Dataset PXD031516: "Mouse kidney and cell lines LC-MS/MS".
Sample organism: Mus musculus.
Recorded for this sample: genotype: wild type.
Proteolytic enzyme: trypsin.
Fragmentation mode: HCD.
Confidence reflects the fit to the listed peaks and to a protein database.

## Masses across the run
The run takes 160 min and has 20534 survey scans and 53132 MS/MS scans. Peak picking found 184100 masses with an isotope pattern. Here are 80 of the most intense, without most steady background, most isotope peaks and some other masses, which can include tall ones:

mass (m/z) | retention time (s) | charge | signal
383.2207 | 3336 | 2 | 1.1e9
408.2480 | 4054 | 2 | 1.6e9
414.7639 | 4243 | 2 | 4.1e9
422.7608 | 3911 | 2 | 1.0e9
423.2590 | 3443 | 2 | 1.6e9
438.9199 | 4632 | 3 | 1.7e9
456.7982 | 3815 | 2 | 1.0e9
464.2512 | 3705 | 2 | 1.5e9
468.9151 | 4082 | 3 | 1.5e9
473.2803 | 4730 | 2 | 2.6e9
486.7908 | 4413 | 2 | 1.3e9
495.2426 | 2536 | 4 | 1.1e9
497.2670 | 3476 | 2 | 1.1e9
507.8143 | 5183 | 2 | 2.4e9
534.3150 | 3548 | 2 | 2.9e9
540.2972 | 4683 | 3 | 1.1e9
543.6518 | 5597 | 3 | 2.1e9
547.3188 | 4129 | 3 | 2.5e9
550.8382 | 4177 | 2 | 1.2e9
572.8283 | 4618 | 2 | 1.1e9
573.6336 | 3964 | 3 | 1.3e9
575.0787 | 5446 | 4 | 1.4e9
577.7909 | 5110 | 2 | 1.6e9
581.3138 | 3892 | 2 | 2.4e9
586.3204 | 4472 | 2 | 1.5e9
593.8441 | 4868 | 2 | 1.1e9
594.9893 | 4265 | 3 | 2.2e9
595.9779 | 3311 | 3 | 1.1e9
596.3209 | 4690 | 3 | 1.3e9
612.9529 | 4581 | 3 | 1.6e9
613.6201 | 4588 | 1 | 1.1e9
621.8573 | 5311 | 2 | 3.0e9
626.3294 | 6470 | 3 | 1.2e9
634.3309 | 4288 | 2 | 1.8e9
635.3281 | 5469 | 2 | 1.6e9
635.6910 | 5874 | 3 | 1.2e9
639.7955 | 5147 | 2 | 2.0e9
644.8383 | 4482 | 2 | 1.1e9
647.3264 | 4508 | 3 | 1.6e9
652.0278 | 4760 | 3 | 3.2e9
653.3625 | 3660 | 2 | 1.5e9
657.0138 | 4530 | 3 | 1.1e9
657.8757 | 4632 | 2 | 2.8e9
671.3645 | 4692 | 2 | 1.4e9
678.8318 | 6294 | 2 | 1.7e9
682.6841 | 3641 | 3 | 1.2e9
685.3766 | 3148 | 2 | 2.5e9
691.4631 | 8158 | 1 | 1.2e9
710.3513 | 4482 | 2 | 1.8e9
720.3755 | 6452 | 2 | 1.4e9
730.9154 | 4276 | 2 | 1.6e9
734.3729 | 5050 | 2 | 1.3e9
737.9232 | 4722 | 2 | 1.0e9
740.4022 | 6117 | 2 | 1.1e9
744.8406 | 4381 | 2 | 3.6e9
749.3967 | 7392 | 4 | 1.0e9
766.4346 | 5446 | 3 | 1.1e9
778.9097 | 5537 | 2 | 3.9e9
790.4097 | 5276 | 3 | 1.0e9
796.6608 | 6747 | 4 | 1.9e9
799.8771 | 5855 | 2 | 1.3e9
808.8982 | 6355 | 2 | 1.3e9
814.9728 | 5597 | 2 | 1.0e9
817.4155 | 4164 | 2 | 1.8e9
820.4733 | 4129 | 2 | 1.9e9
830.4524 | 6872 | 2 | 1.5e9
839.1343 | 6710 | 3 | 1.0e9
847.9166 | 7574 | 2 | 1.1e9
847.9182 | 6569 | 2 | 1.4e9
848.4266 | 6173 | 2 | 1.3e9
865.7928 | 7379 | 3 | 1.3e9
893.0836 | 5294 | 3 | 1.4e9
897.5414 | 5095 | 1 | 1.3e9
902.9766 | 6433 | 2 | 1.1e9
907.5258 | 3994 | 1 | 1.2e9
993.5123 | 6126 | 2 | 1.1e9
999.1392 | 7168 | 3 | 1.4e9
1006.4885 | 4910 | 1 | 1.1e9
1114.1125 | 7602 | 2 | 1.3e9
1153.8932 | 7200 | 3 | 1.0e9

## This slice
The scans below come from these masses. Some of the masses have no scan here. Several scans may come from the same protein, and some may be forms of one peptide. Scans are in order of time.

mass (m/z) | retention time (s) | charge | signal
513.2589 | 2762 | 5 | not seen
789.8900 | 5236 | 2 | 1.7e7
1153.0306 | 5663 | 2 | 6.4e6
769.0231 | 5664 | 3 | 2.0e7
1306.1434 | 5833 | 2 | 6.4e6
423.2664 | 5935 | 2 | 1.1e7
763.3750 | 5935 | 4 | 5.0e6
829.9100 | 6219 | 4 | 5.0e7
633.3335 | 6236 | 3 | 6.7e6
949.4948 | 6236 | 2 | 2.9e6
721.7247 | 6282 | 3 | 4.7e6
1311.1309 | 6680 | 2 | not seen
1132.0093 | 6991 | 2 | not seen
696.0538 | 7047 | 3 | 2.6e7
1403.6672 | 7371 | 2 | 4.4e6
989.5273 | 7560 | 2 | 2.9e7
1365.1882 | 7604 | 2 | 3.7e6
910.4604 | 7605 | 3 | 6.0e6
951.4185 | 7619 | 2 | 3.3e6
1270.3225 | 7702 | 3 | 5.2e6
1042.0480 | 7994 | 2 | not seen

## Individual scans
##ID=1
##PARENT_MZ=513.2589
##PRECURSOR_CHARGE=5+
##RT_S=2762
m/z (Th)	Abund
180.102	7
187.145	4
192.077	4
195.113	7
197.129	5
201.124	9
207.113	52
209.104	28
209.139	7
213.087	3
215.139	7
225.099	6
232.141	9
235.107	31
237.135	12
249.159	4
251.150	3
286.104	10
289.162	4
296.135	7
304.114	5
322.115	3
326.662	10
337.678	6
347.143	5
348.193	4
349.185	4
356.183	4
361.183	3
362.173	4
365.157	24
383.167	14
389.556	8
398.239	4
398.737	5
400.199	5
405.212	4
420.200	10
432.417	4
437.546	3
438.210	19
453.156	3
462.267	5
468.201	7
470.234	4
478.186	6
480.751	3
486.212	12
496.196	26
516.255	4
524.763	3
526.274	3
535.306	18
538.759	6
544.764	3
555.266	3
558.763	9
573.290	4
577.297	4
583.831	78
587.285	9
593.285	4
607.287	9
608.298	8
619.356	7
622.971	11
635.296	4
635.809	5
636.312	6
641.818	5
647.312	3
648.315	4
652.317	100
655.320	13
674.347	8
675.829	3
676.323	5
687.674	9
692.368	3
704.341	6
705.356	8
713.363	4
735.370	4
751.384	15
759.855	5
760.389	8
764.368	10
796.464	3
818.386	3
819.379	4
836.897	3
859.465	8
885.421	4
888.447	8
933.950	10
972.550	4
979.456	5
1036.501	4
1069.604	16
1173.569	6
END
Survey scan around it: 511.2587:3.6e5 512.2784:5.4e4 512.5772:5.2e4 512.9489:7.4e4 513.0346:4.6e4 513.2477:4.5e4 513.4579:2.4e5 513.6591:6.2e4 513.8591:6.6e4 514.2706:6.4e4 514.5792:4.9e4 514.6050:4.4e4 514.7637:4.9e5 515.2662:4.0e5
ID: AYLGPPPPPHQGPPMHHVPGHEGR
Certainty: 99%
Protein: Cleavage stimulation factor subunit 2 (Cstf2, Q8BIQ5)
Annotated peaks: 232.141 is y2 | 361.183 is y3 | 555.266 is y5 | 652.317 is y6 | 326.662 is y6^2 | 751.384 is y7 | 888.447 is y8 | 675.829 is y12^2 | 704.341 is y13^2 | 836.897 is y15^2 | 885.421 is y16^2 | 933.950 is y17^2 | 622.971 is y17^3 | 655.320 is y18^3 | 687.674 is y19^3 | 235.107 is b2 | 348.193 is b3 | 405.212 is b4 | 635.296 is y6-17 | 759.855 is y14-17^2 | 760.389 is b15-18^2 | 207.113 is a2 | 349.185 is int. GPPP | 420.200 is int. PHQG | 526.274 is int. PPPPH

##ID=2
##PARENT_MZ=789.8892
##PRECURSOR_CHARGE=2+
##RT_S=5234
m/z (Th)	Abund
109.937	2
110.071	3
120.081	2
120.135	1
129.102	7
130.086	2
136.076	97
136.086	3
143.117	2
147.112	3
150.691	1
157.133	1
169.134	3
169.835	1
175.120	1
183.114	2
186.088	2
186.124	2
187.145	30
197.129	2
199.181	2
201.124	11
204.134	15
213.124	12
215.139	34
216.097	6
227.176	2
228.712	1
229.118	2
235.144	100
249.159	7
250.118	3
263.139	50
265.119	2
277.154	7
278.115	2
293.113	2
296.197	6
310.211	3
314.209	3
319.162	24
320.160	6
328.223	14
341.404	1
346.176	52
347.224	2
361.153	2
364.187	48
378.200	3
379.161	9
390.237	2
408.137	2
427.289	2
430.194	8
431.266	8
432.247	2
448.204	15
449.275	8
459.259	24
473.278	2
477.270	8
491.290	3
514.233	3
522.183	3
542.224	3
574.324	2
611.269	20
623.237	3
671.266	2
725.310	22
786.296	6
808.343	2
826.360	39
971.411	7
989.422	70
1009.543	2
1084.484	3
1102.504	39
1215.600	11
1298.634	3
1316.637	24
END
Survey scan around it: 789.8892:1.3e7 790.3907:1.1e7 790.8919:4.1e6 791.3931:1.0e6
ID: YVTLIYTNYEN[Deamidated]GK
Certainty: 99%
Protein: Glutathione S-transferase P 1 (Gstp1, P19157)
Annotated peaks: 147.112 is y1 | 204.134 is y2 | 319.162 is y3 | 448.204 is y4 | 611.269 is y5 | 725.310 is y6 | 826.360 is y7 | 989.422 is y8 | 1102.504 is y9 | 1215.600 is y10 | 1316.637 is y11 | 263.139 is b2 | 364.187 is b3 | 477.270 is b4 | 129.102 is y1-18 | 130.086 is y1-17 | 186.124 is y2-18 | 430.194 is y4-18 | 808.343 is y7-18 | 971.411 is y8-18 | 1084.484 is y9-18 | 1298.634 is y11-18 | 346.176 is b3-18 | 459.259 is b4-18 | 235.144 is a2 | 449.275 is a4 | 183.114 is int. VT-18 | 187.145 is int. TL-28 | 197.129 is int. TL-18 | 199.181 is int. LI-28 | 201.124 is int. VT | 215.139 is int. TL | 216.097 is int. TN | 227.176 is int. LI | 249.159 is int. IY-28 | 250.118 is int. NY-28 | 265.119 is int. YT | 277.154 is int. IY | 278.115 is int. NY | 293.113 is int. YE | 296.197 is int. VTL-18 | 310.211 is int. TLI-18 | 314.209 is int. VTL | 328.223 is int. TLI | 361.153 is int. YTN-18 | 378.200 is int. IYT | 379.161 is int. YTN | 390.237 is int. LIY | 427.289 is int. VTLI | 491.290 is int. TLIY | 522.183 is int. NYEN[Deamidated] | 542.224 is int. YTNY | 136.076 is imm. Y

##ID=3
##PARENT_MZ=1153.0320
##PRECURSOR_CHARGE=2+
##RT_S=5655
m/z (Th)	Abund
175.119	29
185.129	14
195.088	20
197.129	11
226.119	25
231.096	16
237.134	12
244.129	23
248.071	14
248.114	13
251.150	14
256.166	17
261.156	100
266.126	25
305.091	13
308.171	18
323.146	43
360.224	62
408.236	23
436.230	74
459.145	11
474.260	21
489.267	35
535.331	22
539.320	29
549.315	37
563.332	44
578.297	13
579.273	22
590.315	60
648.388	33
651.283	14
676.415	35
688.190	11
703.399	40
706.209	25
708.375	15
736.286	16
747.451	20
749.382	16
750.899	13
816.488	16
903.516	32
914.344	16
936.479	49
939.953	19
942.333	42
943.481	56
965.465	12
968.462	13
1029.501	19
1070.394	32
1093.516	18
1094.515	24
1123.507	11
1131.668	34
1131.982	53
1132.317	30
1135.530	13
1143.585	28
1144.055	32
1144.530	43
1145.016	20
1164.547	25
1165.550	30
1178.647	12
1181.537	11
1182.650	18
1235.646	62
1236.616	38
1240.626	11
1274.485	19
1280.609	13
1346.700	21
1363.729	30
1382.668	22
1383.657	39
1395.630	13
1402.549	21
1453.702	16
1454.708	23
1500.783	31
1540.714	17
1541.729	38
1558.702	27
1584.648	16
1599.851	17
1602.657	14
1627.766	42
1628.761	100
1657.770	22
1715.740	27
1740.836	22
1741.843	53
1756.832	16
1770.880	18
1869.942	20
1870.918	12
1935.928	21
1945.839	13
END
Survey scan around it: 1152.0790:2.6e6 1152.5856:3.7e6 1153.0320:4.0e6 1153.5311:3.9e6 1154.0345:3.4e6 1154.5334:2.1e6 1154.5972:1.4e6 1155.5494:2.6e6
ID: C[Carbamidomethyl]SGN[Deamidated]GGGDVHQGFQSLLTEVNK
Certainty: 98%
Protein: Serpin B6 (Serpinb6, Q60854)
Annotated peaks: 261.156 is y2 | 360.224 is y3 | 489.267 is y4 | 590.315 is y5 | 703.399 is y6 | 816.488 is y7 | 903.516 is y8 | 1178.647 is y10 | 1235.646 is y11 | 1363.729 is y12 | 1500.783 is y13 | 750.899 is y13^2 | 1599.851 is y14 | 943.481 is y18^2 | 1029.501 is y20^2 | 248.071 is b2 | 305.091 is b3 | 706.209 is b8 | 942.333 is b10 | 1070.394 is b11 | 1274.485 is b13 | 1402.549 is b14 | 1602.657 is b16 | 1715.740 is b17 | 1945.839 is b19 | 244.129 is y2-17 | 1346.700 is y12-17 | 688.190 is b8-18 | 736.286 is b15-18^2 | 1584.648 is b16-18 | 914.344 is a10 | 1144.530 is p-17^2 | 323.146 is int. HQG

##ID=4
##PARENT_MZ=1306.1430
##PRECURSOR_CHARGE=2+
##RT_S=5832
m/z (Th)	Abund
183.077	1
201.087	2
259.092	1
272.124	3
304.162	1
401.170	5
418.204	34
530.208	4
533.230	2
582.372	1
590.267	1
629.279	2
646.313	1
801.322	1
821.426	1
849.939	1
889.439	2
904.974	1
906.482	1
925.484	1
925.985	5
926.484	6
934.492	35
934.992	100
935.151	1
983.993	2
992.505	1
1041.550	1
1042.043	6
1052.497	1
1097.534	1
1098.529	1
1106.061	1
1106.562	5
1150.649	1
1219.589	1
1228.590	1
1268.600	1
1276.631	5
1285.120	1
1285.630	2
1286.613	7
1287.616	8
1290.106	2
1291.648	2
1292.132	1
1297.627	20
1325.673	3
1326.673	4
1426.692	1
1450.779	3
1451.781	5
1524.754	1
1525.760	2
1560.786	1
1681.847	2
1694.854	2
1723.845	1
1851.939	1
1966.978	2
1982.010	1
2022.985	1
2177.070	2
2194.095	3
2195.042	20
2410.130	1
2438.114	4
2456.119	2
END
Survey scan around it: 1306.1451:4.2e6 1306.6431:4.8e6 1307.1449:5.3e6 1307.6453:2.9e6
ID: [Acetyl]-SAAEEVDGLGVVRPHYGSVLDNER
Certainty: 99%
Protein: Ras GTPase-activating-like protein IQGAP1 (Iqgap1, Q9JKF1)
Annotated peaks: 304.162 is y2 | 418.204 is y3 | 533.230 is y4 | 646.313 is y5 | 889.439 is y8 | 1052.497 is y9 | 1286.613 is y11 | 934.492 is y17^2 | 1041.550 is y19^2 | 1106.061 is y20^2 | 201.087 is b2 | 272.124 is b3 | 401.170 is b4 | 530.208 is b5 | 629.279 is b6 | 801.322 is b8 | 1325.673 is b13 | 2194.095 is b21 | 1097.534 is b21^2 | 1268.600 is y11-18 | 1524.754 is y13-17 | 925.484 is y17-18^2 | 925.985 is y17-17^2 | 183.077 is b2-18 | 2177.070 is b21-17 | 1297.627 is p-17^2 | 259.092 is int. EE | 926.484 is y17-17^2 M+1 | 1287.616 is y11 M+1 | 1326.673 is b13 M+1 | 1525.760 is y13-17 M+1

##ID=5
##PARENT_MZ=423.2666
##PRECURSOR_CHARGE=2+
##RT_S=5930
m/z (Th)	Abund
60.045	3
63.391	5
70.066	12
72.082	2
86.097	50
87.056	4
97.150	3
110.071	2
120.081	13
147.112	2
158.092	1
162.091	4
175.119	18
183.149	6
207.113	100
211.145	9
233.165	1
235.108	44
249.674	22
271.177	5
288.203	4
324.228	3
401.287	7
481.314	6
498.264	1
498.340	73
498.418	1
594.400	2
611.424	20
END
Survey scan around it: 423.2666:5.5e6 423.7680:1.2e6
ID: SFLPLLR
Certainty: 50%
Alternatives: SFIPLLR [50%]
Protein: D-beta-hydroxybutyrate dehydrogenase, mitochondrial (Bdh1, Q80XN0) (or a close relative)
Annotated peaks for the leading candidate: 175.119 is y1 | 288.203 is y2 | 401.287 is y3 | 498.340 is y4 | 249.674 is y4^2 | 611.424 is y5 | 235.108 is b2 | 158.092 is y1-17 | 271.177 is y2-17 | 481.314 is y4-17 | 594.400 is y5-17 | 60.045 is a1 | 207.113 is a2 | 183.149 is int. LP-28 | 211.145 is int. LP | 324.228 is int. LPL | 70.066 is imm. P | 86.097 is imm. L/I | 120.081 is imm. F

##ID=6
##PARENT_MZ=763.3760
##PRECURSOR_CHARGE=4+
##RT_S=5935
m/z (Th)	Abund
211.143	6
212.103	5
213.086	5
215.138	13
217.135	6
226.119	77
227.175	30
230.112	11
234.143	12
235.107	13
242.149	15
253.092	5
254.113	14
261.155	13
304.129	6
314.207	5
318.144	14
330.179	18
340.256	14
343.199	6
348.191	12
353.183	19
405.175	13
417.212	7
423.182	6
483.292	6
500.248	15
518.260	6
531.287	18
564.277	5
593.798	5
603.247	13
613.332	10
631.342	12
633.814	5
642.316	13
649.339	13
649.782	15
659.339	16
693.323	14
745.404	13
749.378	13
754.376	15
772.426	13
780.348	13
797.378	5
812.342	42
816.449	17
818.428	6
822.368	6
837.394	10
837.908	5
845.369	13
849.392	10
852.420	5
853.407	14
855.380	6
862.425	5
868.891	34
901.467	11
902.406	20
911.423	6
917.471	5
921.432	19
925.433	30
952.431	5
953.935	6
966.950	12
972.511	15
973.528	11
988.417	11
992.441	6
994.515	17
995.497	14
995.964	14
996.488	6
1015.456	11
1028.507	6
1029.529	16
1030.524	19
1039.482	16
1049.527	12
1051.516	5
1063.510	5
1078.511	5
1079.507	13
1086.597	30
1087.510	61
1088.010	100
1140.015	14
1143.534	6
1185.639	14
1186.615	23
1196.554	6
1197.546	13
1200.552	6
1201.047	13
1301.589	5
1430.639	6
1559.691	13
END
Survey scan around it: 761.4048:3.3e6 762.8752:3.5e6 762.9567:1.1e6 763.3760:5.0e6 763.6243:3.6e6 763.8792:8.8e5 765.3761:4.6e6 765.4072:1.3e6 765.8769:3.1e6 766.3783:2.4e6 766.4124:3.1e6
ID: TENSDRERDVYEELLTQAEIQGNVNK
Certainty: 90%
Protein: Ras GTPase-activating-like protein IQGAP1 (Iqgap1, Q9JKF1)
Annotated peaks: 261.155 is y2 | 531.287 is y5 | 659.339 is y6 | 330.179 is y6^2 | 772.426 is y7 | 901.467 is y8 | 972.511 is y9 | 812.342 is b13^2 | 868.891 is b14^2 | 925.433 is b15^2 | 1140.015 is b19^2 | 1196.554 is b20^2 | 343.199 is y3-17 | 642.316 is y6-17 | 649.339 is y12-17^2 | 213.086 is b2-18 | 966.950 is b16-18^2 | 500.248 is int. ERDV

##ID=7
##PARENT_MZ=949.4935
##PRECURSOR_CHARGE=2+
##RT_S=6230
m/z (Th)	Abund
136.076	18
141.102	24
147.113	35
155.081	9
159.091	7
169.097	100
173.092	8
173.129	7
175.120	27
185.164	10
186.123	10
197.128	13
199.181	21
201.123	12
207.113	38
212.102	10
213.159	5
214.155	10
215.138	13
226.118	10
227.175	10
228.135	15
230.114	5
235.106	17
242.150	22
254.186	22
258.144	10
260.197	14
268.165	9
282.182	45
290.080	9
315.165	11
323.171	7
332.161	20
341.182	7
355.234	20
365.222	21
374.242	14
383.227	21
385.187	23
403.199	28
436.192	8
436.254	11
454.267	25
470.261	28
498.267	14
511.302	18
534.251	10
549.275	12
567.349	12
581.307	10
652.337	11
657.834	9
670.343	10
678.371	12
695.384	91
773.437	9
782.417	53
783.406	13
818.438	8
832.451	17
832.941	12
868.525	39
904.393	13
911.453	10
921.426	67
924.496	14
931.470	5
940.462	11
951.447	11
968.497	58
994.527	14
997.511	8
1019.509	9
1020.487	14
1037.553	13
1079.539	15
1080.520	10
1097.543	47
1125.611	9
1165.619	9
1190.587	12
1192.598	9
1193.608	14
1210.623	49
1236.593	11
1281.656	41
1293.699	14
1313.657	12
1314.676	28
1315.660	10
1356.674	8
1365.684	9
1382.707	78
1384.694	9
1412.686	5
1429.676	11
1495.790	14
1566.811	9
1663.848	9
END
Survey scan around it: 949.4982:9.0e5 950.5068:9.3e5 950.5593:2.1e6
ID: SFPAITALEWSPSHNLK
Certainty: 99%
Protein: WD repeat-containing protein 11 (Wdr11, Q8K1X1)
Annotated peaks: 147.113 is y1 | 260.197 is y2 | 374.242 is y3 | 511.302 is y4 | 695.384 is y6 | 782.417 is y7 | 968.497 is y8 | 1097.543 is y9 | 549.275 is y9^2 | 1210.623 is y10 | 1281.656 is y11 | 1382.707 is y12 | 1495.790 is y13 | 1566.811 is y14 | 832.451 is y15^2 | 235.106 is b2 | 332.161 is b3 | 403.199 is b4 | 581.307 is y5-17 | 1079.539 is y9-18 | 1080.520 is y9-17 | 1192.598 is y10-18 | 1193.608 is y10-17 | 1365.684 is y12-17 | 385.187 is b4-18 | 498.267 is b5-18 | 207.113 is a2 | 141.102 is int. PA-28 | 155.081 is int. TA-18 | 169.097 is int. PA | 173.092 is int. TA | 197.128 is int. IT-18 | 215.138 is int. IT | 228.135 is int. NL | 282.182 is int. PAI | 383.227 is int. PAIT | 436.192 is int. PSHN | 454.267 is int. PAITA | 567.349 is int. PAITAL | 159.091 is imm. W

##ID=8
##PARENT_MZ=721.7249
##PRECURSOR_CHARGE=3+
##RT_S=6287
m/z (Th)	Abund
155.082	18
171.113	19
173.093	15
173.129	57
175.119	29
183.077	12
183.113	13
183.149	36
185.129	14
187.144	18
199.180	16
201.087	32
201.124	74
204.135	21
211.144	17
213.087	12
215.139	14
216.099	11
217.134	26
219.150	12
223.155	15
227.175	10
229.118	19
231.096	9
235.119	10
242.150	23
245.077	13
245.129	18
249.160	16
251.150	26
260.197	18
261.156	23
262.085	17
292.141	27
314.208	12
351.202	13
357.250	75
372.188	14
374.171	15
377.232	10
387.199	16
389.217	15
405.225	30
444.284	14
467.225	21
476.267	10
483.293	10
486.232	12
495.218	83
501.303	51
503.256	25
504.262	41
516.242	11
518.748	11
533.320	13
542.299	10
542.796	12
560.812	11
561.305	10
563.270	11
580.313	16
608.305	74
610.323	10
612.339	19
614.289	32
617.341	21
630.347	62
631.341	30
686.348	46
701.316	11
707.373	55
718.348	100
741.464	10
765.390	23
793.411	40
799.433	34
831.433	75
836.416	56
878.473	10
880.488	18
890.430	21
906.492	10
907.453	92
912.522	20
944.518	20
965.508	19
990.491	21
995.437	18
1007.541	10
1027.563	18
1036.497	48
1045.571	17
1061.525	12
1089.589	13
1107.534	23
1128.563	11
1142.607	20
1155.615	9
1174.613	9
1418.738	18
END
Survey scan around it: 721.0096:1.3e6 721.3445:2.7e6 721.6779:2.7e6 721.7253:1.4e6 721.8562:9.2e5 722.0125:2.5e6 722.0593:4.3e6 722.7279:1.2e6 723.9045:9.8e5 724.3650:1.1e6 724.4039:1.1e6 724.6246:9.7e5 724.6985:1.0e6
ID: [Formyl]-ALPGHLKPFETLLSQNQGGK
Certainty: 50%
Protein: Glutathione S-transferase P 1 (Gstp1, P19157) (or a close relative), if the peptide is right
Annotated peaks: 204.135 is y2 | 261.156 is y3 | 389.217 is y4 | 503.256 is y5 | 718.348 is y7 | 831.433 is y8 | 944.518 is y9 | 1045.571 is y10 | 1174.613 is y11 | 1418.738 is y13 | 504.262 is b5 | 617.341 is b6 | 610.323 is b11^2 | 372.188 is y4-17 | 486.232 is y5-17 | 614.289 is y6-17 | 701.316 is y7-17 | 1027.563 is y10-18 | 765.390 is y14-17^2 | 185.129 is a2 | 292.141 is int. PGH | 314.208 is int. LLS | 374.171 is int. PFE | 405.225 is int. LPGH | 533.320 is int. PGHLK

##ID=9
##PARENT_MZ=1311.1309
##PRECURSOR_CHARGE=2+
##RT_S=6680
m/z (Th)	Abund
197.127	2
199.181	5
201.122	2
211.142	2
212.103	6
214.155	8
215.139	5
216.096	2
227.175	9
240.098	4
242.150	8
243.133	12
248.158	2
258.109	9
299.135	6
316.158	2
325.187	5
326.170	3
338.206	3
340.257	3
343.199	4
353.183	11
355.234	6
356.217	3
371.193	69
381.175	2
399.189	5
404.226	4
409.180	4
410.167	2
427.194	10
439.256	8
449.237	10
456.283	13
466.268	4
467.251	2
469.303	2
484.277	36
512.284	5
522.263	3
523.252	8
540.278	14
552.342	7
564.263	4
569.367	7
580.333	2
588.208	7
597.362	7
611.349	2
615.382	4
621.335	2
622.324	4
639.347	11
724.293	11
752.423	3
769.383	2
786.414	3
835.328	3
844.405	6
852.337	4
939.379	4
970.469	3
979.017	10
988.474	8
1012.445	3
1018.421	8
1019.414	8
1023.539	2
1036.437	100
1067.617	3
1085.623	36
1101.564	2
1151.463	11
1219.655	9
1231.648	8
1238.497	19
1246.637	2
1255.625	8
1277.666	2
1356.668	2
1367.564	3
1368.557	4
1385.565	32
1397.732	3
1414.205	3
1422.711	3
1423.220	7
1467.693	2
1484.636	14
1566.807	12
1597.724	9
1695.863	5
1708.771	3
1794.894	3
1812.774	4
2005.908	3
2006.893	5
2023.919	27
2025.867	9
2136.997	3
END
ID: LEQILPNSQLVFSDPSQC[Carbamidomethyl]DSNTK at M+1
Certainty: 99%
Protein: F-BAR domain only protein 2 (Fcho2, Q3UQN2)
Annotated peaks: 248.158 is y2 | 449.237 is y4 | 564.263 is y5 | 724.293 is y6 | 939.379 is y8 | 1036.437 is y9 | 1151.463 is y10 | 1238.497 is y11 | 1385.565 is y12 | 1484.636 is y13 | 1597.724 is y14 | 2023.919 is y18 | 1012.445 is y18^2 | 2136.997 is y19 | 243.133 is b2 | 371.193 is b3 | 484.277 is b4 | 597.362 is b5 | 1023.539 is b9 | 835.328 is y7-17 | 1018.421 is y9-18 | 1019.414 is y9-17 | 1367.564 is y12-18 | 1368.557 is y12-17 | 1708.771 is y15-17 | 2005.908 is y18-18 | 2006.893 is y18-17 | 353.183 is b3-18 | 466.268 is b4-18 | 467.251 is b4-17 | 580.333 is b5-17 | 1566.807 is b14-18 | 215.139 is a2 | 343.199 is a3 | 456.283 is a4 | 569.367 is a5 | 199.181 is int. IL-28 | 211.142 is int. LP | 212.103 is int. PN | 214.155 is int. QI-28 | 216.096 is int. SQ | 227.175 is int. IL | 240.098 is int. EQ-18 | 242.150 is int. QI | 258.109 is int. EQ | 299.135 is int. PNS | 325.187 is int. LPN | 355.234 is int. QIL | 427.194 is int. PNSQ | 540.278 is int. PNSQL | 588.208 is int. PSQC[Carbamidomethyl]D | 639.347 is int. PNSQLV

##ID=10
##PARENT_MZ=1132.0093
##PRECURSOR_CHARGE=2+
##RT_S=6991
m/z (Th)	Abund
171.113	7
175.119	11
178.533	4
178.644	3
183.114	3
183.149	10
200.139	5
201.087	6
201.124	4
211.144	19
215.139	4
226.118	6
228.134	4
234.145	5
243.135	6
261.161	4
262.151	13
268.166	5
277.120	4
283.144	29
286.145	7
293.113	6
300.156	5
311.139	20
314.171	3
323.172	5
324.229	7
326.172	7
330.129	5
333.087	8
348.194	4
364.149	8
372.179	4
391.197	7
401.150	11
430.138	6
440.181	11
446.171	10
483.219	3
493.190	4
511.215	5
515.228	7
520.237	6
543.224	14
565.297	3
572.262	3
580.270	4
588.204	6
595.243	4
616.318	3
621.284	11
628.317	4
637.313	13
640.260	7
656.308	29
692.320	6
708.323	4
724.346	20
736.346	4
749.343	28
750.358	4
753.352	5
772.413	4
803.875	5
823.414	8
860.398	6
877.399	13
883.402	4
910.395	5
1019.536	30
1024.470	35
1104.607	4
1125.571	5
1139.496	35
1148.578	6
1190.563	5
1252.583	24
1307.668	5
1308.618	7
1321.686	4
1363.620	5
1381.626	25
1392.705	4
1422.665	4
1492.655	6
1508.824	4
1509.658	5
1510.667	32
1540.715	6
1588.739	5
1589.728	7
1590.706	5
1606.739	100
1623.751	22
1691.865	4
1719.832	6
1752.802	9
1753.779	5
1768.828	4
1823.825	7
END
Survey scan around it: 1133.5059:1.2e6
ID: FYEAELEELDFQGATEESR
Certainty: 99%
Protein: Serpin B6 (Serpinb6, Q60854)
Annotated peaks: 175.119 is y1 | 262.151 is y2 | 391.197 is y3 | 520.237 is y4 | 621.284 is y5 | 692.320 is y6 | 749.343 is y7 | 877.399 is y8 | 1024.470 is y9 | 1139.496 is y10 | 1252.583 is y11 | 1381.626 is y12 | 1510.667 is y13 | 1623.751 is y14 | 1752.802 is y15 | 1823.825 is y16 | 311.139 is b2 | 440.181 is b3 | 511.215 is b4 | 640.260 is b5 | 753.352 is b6 | 1363.620 is y12-18 | 1492.655 is y13-18 | 283.144 is a2 | 201.087 is int. EA | 215.139 is int. EL-28 | 243.135 is int. EL | 293.113 is int. YE | 314.171 is int. AEL | 330.129 is int. EAE | 364.149 is int. YEA | 372.179 is int. ELE | 493.190 is int. YEAE

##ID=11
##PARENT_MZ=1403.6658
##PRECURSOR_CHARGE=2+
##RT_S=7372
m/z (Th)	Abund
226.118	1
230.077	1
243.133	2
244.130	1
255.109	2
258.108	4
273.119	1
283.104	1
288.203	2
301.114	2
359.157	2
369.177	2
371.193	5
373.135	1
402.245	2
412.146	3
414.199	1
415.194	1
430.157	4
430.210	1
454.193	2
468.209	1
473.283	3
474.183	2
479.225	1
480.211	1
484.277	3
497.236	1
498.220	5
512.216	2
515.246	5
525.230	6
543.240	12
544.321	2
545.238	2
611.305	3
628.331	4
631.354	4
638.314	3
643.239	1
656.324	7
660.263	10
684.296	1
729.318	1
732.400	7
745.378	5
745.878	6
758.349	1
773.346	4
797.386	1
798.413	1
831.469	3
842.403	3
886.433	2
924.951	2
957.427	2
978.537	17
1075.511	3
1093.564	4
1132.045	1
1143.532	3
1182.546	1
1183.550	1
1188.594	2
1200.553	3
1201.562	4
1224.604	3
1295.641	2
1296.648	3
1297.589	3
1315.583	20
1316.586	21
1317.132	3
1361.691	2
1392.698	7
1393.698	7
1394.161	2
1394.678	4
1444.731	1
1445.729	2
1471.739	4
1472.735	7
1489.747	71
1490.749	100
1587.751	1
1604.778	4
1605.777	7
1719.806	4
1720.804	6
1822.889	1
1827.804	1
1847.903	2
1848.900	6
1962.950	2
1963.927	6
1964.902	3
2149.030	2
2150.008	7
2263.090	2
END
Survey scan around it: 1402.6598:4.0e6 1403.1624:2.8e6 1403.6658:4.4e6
ID: GDGAELIWDKDDPPAMDFVTSAANLR at M+2
Certainty: 99%
Protein: SUMO-activating enzyme subunit 2 (Uba2, Q9Z1F9)
Annotated peaks: 288.203 is y2 | 402.245 is y3 | 473.283 is y4 | 544.321 is y5 | 631.354 is y6 | 732.400 is y7 | 831.469 is y8 | 978.537 is y9 | 1093.564 is y10 | 1224.604 is y11 | 1295.641 is y12 | 1392.698 is y13 | 1489.747 is y14 | 745.378 is y14^2 | 1604.778 is y15 | 1719.806 is y16 | 1847.903 is y17 | 230.077 is b3 | 301.114 is b4 | 430.157 is b5 | 543.240 is b6 | 656.324 is b7 | 842.403 is b8 | 957.427 is b9 | 1200.553 is b11 | 1315.583 is b12 | 1471.739 is y14-18 | 1587.751 is y15-17 | 283.104 is b4-18 | 412.146 is b5-18 | 525.230 is b6-18 | 638.314 is b7-18 | 1182.546 is b11-18 | 273.119 is a4 | 515.246 is a6 | 628.331 is a7 | 1394.161 is p-17^2 | 243.133 is int. EL | 244.130 is int. DK | 258.108 is int. GAE | 359.157 is int. DKD | 371.193 is int. GAEL | 373.135 is int. DGAE | 430.210 is int. WDK | 474.183 is int. DKDD | 512.216 is int. PPAMD | 545.238 is int. WDKD | 745.878 is y14^2 M+1 | 1183.550 is b11-18 M+1 | 1201.562 is b11 M+1 | 1296.648 is y12 M+1 | 1316.586 is b12 M+1 | 1393.698 is y13 M+1 | 1472.735 is y14-18 M+1 | 1490.749 is y14 M+1 | 1605.777 is y15 M+1 | 1720.804 is y16 M+1 | 1848.900 is y17 M+1

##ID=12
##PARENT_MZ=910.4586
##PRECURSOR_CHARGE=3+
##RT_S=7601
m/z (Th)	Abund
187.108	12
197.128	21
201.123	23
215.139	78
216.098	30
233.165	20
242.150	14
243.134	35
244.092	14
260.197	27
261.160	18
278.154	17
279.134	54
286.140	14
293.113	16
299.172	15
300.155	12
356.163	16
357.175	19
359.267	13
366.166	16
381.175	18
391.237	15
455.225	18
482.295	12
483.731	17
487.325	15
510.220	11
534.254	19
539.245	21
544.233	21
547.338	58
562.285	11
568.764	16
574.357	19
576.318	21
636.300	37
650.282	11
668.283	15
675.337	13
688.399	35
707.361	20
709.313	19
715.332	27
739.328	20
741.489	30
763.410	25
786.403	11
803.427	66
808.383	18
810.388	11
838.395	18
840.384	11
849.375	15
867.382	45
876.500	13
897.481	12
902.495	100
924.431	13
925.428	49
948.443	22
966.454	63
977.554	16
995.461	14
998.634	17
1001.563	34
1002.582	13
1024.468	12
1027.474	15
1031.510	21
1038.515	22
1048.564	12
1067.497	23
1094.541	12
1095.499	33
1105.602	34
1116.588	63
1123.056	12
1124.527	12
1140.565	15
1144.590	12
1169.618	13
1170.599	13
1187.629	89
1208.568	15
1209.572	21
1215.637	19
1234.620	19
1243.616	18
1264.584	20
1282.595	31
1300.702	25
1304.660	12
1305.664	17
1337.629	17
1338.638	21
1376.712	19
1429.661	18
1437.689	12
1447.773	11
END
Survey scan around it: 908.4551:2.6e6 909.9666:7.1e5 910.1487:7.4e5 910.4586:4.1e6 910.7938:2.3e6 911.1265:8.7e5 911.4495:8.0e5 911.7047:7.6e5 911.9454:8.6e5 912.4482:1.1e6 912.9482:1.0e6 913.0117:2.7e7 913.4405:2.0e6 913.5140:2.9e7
ID: TGPPGEEAQVTSQFIADVVDNSQVIK
Certainty: 99%
Protein: Exosome complex component RRP43 (Exosc8, Q9D753)
Annotated peaks: 260.197 is y2 | 359.267 is y3 | 487.325 is y4 | 574.357 is y5 | 688.399 is y6 | 803.427 is y7 | 902.495 is y8 | 1001.563 is y9 | 1116.588 is y10 | 1187.629 is y11 | 1300.702 is y12 | 1447.773 is y13 | 539.245 is b6 | 668.283 is b7 | 739.328 is b8 | 867.382 is b9 | 966.454 is b10 | 1067.497 is b11 | 1282.595 is b13 | 1429.661 is b14 | 786.403 is y7-17 | 1169.618 is y11-18 | 1170.599 is y11-17 | 1305.664 is y25-18^2 | 650.282 is b7-18 | 849.375 is b9-18 | 948.443 is b10-18 | 1264.584 is b13-18 | 286.140 is int. ADV | 299.172 is int. AQV | 300.155 is int. IAD | 381.175 is int. PPGE | 510.220 is int. PPGEE

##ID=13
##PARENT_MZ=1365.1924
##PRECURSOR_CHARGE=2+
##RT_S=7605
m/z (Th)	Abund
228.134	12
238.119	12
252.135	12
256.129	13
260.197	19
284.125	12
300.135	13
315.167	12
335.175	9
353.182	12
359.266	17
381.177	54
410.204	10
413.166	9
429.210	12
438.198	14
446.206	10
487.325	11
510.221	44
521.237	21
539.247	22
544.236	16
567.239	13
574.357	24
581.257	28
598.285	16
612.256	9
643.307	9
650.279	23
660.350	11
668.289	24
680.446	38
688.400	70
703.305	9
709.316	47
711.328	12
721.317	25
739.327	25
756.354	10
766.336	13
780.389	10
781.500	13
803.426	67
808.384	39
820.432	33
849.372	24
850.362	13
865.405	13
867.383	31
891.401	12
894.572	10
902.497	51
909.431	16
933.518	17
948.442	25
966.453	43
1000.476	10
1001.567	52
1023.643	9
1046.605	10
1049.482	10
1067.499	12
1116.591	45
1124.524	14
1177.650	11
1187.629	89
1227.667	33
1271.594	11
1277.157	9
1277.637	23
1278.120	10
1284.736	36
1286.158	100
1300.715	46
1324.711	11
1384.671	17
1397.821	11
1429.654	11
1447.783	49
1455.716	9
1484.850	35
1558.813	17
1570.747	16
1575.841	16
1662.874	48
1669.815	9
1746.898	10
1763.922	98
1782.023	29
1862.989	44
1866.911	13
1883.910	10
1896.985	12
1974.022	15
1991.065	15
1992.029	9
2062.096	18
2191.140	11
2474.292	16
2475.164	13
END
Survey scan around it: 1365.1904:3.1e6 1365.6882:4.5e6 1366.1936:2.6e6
The same neutral mass as scan 12, in a different charge state and at about the same time. The peaks in common include that scan's y6, y7, y8, y9, y10, y11, y12 and y13.
ID: TGPPGEEAQVTSQFIADVVDNSQVIK
Certainty: 99%
Protein: Exosome complex component RRP43 (Exosc8, Q9D753)
Annotated peaks: 260.197 is y2 | 359.266 is y3 | 487.325 is y4 | 574.357 is y5 | 688.400 is y6 | 803.426 is y7 | 902.497 is y8 | 1001.567 is y9 | 1116.591 is y10 | 1187.629 is y11 | 1300.715 is y12 | 1447.783 is y13 | 1575.841 is y14 | 1662.874 is y15 | 1763.922 is y16 | 1862.989 is y17 | 1991.065 is y18 | 2062.096 is y19 | 2191.140 is y20 | 1286.158 is y24^2 | 256.129 is b3 | 353.182 is b4 | 410.204 is b5 | 539.247 is b6 | 668.289 is b7 | 739.327 is b8 | 867.383 is b9 | 966.453 is b10 | 1067.499 is b11 | 1429.654 is b14 | 1558.813 is y14-17 | 1746.898 is y16-17 | 1974.022 is y18-17 | 1277.157 is y24-18^2 | 1277.637 is y24-17^2 | 238.119 is b3-18 | 335.175 is b4-18 | 521.237 is b6-18 | 650.279 is b7-18 | 721.317 is b8-18 | 849.372 is b9-18 | 850.362 is b9-17 | 948.442 is b10-18 | 1049.482 is b11-18 | 228.134 is a3 | 711.328 is a8 | 252.135 is int. GPP | 284.125 is int. PGE | 315.167 is int. SQV | 381.177 is int. PPGE | 413.166 is int. PGEE | 429.210 is int. NSQV | 510.221 is int. PPGEE | 581.257 is int. PPGEEA

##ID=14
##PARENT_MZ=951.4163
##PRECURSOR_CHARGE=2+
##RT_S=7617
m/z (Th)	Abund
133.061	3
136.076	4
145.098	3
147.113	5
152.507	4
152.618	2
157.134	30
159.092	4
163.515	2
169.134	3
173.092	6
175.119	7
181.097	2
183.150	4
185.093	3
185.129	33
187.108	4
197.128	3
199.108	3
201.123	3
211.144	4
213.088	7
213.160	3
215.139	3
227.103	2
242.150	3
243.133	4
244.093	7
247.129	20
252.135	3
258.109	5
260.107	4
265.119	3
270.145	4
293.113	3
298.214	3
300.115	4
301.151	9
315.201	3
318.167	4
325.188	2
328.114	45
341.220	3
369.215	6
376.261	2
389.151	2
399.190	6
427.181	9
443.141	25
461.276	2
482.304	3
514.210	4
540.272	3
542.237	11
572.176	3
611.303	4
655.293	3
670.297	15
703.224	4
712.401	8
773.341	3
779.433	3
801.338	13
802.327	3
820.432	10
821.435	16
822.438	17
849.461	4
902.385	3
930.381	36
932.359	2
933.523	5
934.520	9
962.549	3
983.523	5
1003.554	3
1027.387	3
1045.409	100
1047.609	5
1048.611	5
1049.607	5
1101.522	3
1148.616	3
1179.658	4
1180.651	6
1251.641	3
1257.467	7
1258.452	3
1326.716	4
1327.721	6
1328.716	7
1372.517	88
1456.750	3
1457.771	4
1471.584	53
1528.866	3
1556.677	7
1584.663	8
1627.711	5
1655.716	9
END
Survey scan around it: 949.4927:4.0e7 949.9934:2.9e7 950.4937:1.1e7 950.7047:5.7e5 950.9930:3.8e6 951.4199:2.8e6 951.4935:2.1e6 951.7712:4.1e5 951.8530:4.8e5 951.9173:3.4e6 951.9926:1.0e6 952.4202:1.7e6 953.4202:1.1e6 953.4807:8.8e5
ID: C[Pyro-carbamidomethyl]RLEQMEDPDDVIALD
Certainty: 75%
Protein: SUMO-activating enzyme subunit 2 (Uba2, Q9Z1F9), if the peptide is right
Annotated peaks: 247.129 is y2 | 318.167 is y3 | 300.115 is b2 | 542.237 is b4 | 670.297 is b5 | 801.338 is b6 | 930.381 is b7 | 1045.409 is b8 | 1372.517 is b11 | 1471.584 is b12 | 1584.663 is b13 | 1655.716 is b14 | 773.341 is a6 | 902.385 is a7 | 1556.677 is a13 | 1627.711 is a14 | 157.134 is int. IA-28 | 185.093 is int. DP-28 | 185.129 is int. IA | 213.088 is int. DP | 213.160 is int. VI | 215.139 is int. LE-28 | 243.133 is int. LE | 258.109 is int. EQ | 260.107 is int. QM | 298.214 is int. IAL | 328.114 is int. DPD | 389.151 is int. EQM | 427.181 is int. PDDV | 443.141 is int. DPDD | 611.303 is int. PDDVIA

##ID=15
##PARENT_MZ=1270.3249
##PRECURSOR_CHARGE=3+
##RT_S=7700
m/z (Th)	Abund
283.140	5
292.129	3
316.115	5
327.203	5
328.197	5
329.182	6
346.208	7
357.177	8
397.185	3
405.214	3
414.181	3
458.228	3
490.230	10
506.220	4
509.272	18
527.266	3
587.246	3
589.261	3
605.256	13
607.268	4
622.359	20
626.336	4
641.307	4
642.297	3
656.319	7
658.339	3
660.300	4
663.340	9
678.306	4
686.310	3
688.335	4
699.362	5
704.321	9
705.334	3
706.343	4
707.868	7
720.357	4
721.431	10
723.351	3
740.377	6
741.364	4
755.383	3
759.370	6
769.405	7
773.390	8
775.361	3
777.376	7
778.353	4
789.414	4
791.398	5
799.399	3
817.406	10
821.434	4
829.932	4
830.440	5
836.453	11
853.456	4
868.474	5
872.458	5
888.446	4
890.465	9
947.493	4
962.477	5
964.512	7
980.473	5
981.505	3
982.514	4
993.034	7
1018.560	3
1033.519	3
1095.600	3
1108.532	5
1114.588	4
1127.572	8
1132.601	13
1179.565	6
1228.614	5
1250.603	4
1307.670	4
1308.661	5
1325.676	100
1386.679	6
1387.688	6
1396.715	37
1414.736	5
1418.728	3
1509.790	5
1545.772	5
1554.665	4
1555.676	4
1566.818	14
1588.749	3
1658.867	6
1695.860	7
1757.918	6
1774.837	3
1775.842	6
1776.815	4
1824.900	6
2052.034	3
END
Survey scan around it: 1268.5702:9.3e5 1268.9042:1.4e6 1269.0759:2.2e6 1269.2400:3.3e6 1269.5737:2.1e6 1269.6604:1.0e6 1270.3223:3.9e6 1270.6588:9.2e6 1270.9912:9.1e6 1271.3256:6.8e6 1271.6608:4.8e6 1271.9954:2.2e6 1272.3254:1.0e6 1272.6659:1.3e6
ID: VAADTFTALKNPNAMLVNLEEGLAPTYQDVLYQAK
Certainty: 99%
Protein: Ras GTPase-activating-like protein IQGAP1 (Iqgap1, Q9JKF1)
Annotated peaks: 346.208 is y3 | 509.272 is y4 | 622.359 is y5 | 721.431 is y6 | 836.453 is y7 | 964.512 is y8 | 1127.572 is y9 | 1228.614 is y10 | 1325.676 is y11 | 663.340 is y11^2 | 1396.715 is y12 | 1509.790 is y13 | 1566.818 is y14 | 1695.860 is y15 | 1824.900 is y16 | 2052.034 is y18 | 357.177 is b4 | 458.228 is b5 | 706.343 is b7 | 777.376 is b8 | 890.465 is b9 | 1018.560 is b10 | 1132.601 is b11 | 1414.736 is b14 | 707.868 is b14^2 | 1545.772 is b15 | 773.390 is b15^2 | 1658.867 is b16 | 829.932 is b16^2 | 1757.918 is b17 | 993.034 is b19^2 | 328.197 is y3-18 | 329.182 is y3-17 | 947.493 is y8-17 | 1307.670 is y11-18 | 1308.661 is y11-17 | 1387.688 is y25-17^2 | 688.335 is b7-18 | 759.370 is b8-18 | 872.458 is b9-18 | 1114.588 is b11-18 | 699.362 is b14-17^2 | 283.140 is int. PNA | 292.129 is int. YQ | 316.115 is int. EEG | 327.203 is int. LVN | 397.185 is int. NPNA | 405.214 is int. LYQ | 414.181 is int. PNAM | 490.230 is int. PTYQ | 527.266 is int. PNAML | 605.256 is int. PTYQD | 626.336 is int. PNAMLV | 704.321 is int. PTYQDV | 830.440 is b16^2 M+1

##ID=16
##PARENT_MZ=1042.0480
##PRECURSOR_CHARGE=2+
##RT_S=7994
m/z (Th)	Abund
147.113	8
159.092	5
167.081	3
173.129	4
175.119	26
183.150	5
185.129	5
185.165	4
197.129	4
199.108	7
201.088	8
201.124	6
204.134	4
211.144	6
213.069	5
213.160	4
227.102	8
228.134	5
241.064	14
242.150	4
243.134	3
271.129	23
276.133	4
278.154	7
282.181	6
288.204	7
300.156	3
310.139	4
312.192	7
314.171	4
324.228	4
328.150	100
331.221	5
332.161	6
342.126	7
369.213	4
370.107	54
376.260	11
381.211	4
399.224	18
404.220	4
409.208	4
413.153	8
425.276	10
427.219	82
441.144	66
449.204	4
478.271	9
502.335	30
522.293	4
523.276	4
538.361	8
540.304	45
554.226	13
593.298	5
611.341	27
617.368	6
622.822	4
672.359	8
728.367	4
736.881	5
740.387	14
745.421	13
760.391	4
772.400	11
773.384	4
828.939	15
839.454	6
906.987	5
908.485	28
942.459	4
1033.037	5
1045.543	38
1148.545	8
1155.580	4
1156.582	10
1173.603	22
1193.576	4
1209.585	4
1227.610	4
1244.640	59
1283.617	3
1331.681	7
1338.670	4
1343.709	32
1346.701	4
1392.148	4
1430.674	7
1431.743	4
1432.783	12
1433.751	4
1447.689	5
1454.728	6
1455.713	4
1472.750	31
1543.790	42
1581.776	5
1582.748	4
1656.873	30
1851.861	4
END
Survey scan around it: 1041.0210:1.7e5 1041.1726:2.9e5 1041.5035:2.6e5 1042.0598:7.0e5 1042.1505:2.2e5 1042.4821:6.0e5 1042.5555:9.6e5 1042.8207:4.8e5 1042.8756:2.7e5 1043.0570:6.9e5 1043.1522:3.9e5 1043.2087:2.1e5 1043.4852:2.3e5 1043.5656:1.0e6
ID: [Formyl]-LEGVLAEVAQHYQDTLIR
Certainty: 90%
Protein: Ras GTPase-activating-like protein IQGAP1 (Iqgap1, Q9JKF1)
Annotated peaks: 175.119 is y1 | 288.204 is y2 | 502.335 is y4 | 617.368 is y5 | 745.421 is y6 | 908.485 is y7 | 1045.543 is y8 | 1173.603 is y9 | 1244.640 is y10 | 622.822 is y10^2 | 1343.709 is y11 | 672.359 is y11^2 | 1472.750 is y12 | 736.881 is y12^2 | 1543.790 is y13 | 772.400 is y13^2 | 1656.873 is y14 | 828.939 is y14^2 | 906.987 is y16^2 | 271.129 is b2 | 328.150 is b3 | 427.219 is b4 | 540.304 is b5 | 611.341 is b6 | 740.387 is b7 | 839.454 is b8 | 1338.670 is b12 | 1156.582 is y9-17 | 1227.610 is y10-17 | 1455.713 is y12-17 | 728.367 is y12-17^2 | 310.139 is b3-18 | 409.208 is b4-18 | 522.293 is b5-18 | 243.134 is a2 | 300.156 is a3 | 399.224 is a4 | 1033.037 is p-18^2 | 185.129 is int. LA | 185.165 is int. VL-28 | 201.088 is int. AE | 213.160 is int. VL | 314.171 is int. LAE

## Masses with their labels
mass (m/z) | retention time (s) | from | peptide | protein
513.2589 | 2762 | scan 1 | AYLGPPPPPHQGPPMHHVPGHEGR | Cstf2
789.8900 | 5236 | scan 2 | YVTLIYTNYEN[Deamidated]GK | Gstp1
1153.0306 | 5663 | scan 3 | C[Carbamidomethyl]SGN[Deamidated]GGGDVHQGFQSLLTEVNK | Serpinb6
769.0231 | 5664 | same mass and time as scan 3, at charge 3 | C[Carbamidomethyl]SGN[Deamidated]GGGDVHQGFQSLLTEVNK | Serpinb6
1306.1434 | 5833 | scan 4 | [Acetyl]-SAAEEVDGLGVVRPHYGSVLDNER | Iqgap1
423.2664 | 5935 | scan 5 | SFLPLLR (I or L uncertain) | Bdh1 (or a close relative)
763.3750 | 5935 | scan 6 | TENSDRERDVYEELLTQAEIQGNVNK | Iqgap1
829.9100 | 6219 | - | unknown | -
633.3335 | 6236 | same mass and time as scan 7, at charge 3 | SFPAITALEWSPSHNLK | Wdr11
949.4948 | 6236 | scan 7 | SFPAITALEWSPSHNLK | Wdr11
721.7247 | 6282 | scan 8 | [Formyl]-ALPGHLKPFETLLSQNQGGK (only a guess) | Gstp1 (or a close relative), if the peptide is right
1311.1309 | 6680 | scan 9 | LEQILPNSQLVFSDPSQC[Carbamidomethyl]DSNTK at M+1 | Fcho2
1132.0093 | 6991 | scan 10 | FYEAELEELDFQGATEESR | Serpinb6
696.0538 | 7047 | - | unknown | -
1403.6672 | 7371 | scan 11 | GDGAELIWDKDDPPAMDFVTSAANLR at M+2 | Uba2
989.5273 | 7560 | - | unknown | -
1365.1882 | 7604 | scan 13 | TGPPGEEAQVTSQFIADVVDNSQVIK | Exosc8
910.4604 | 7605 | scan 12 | TGPPGEEAQVTSQFIADVVDNSQVIK | Exosc8
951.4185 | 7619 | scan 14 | C[Pyro-carbamidomethyl]RLEQMEDPDDVIALD (uncertain) | Uba2, if the peptide is right
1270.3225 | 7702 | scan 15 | VAADTFTALKNPNAMLVNLEEGLAPTYQDVLYQAK | Iqgap1
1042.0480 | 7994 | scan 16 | [Formyl]-LEGVLAEVAQHYQDTLIR | Iqgap1

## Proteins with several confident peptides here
- Scans 3 and 10: 2 peptides of Serpin B6 (Serpinb6, Q60854). These scans cover residues 62-83 and 115-133 of its 378 residues.
- Scans 4, 6, 15 and 16: 4 peptides of Ras GTPase-activating-like protein IQGAP1 (Iqgap1, Q9JKF1). These scans cover residues 2-25, 232-266, 277-302 and 568-585 of its 1657 residues.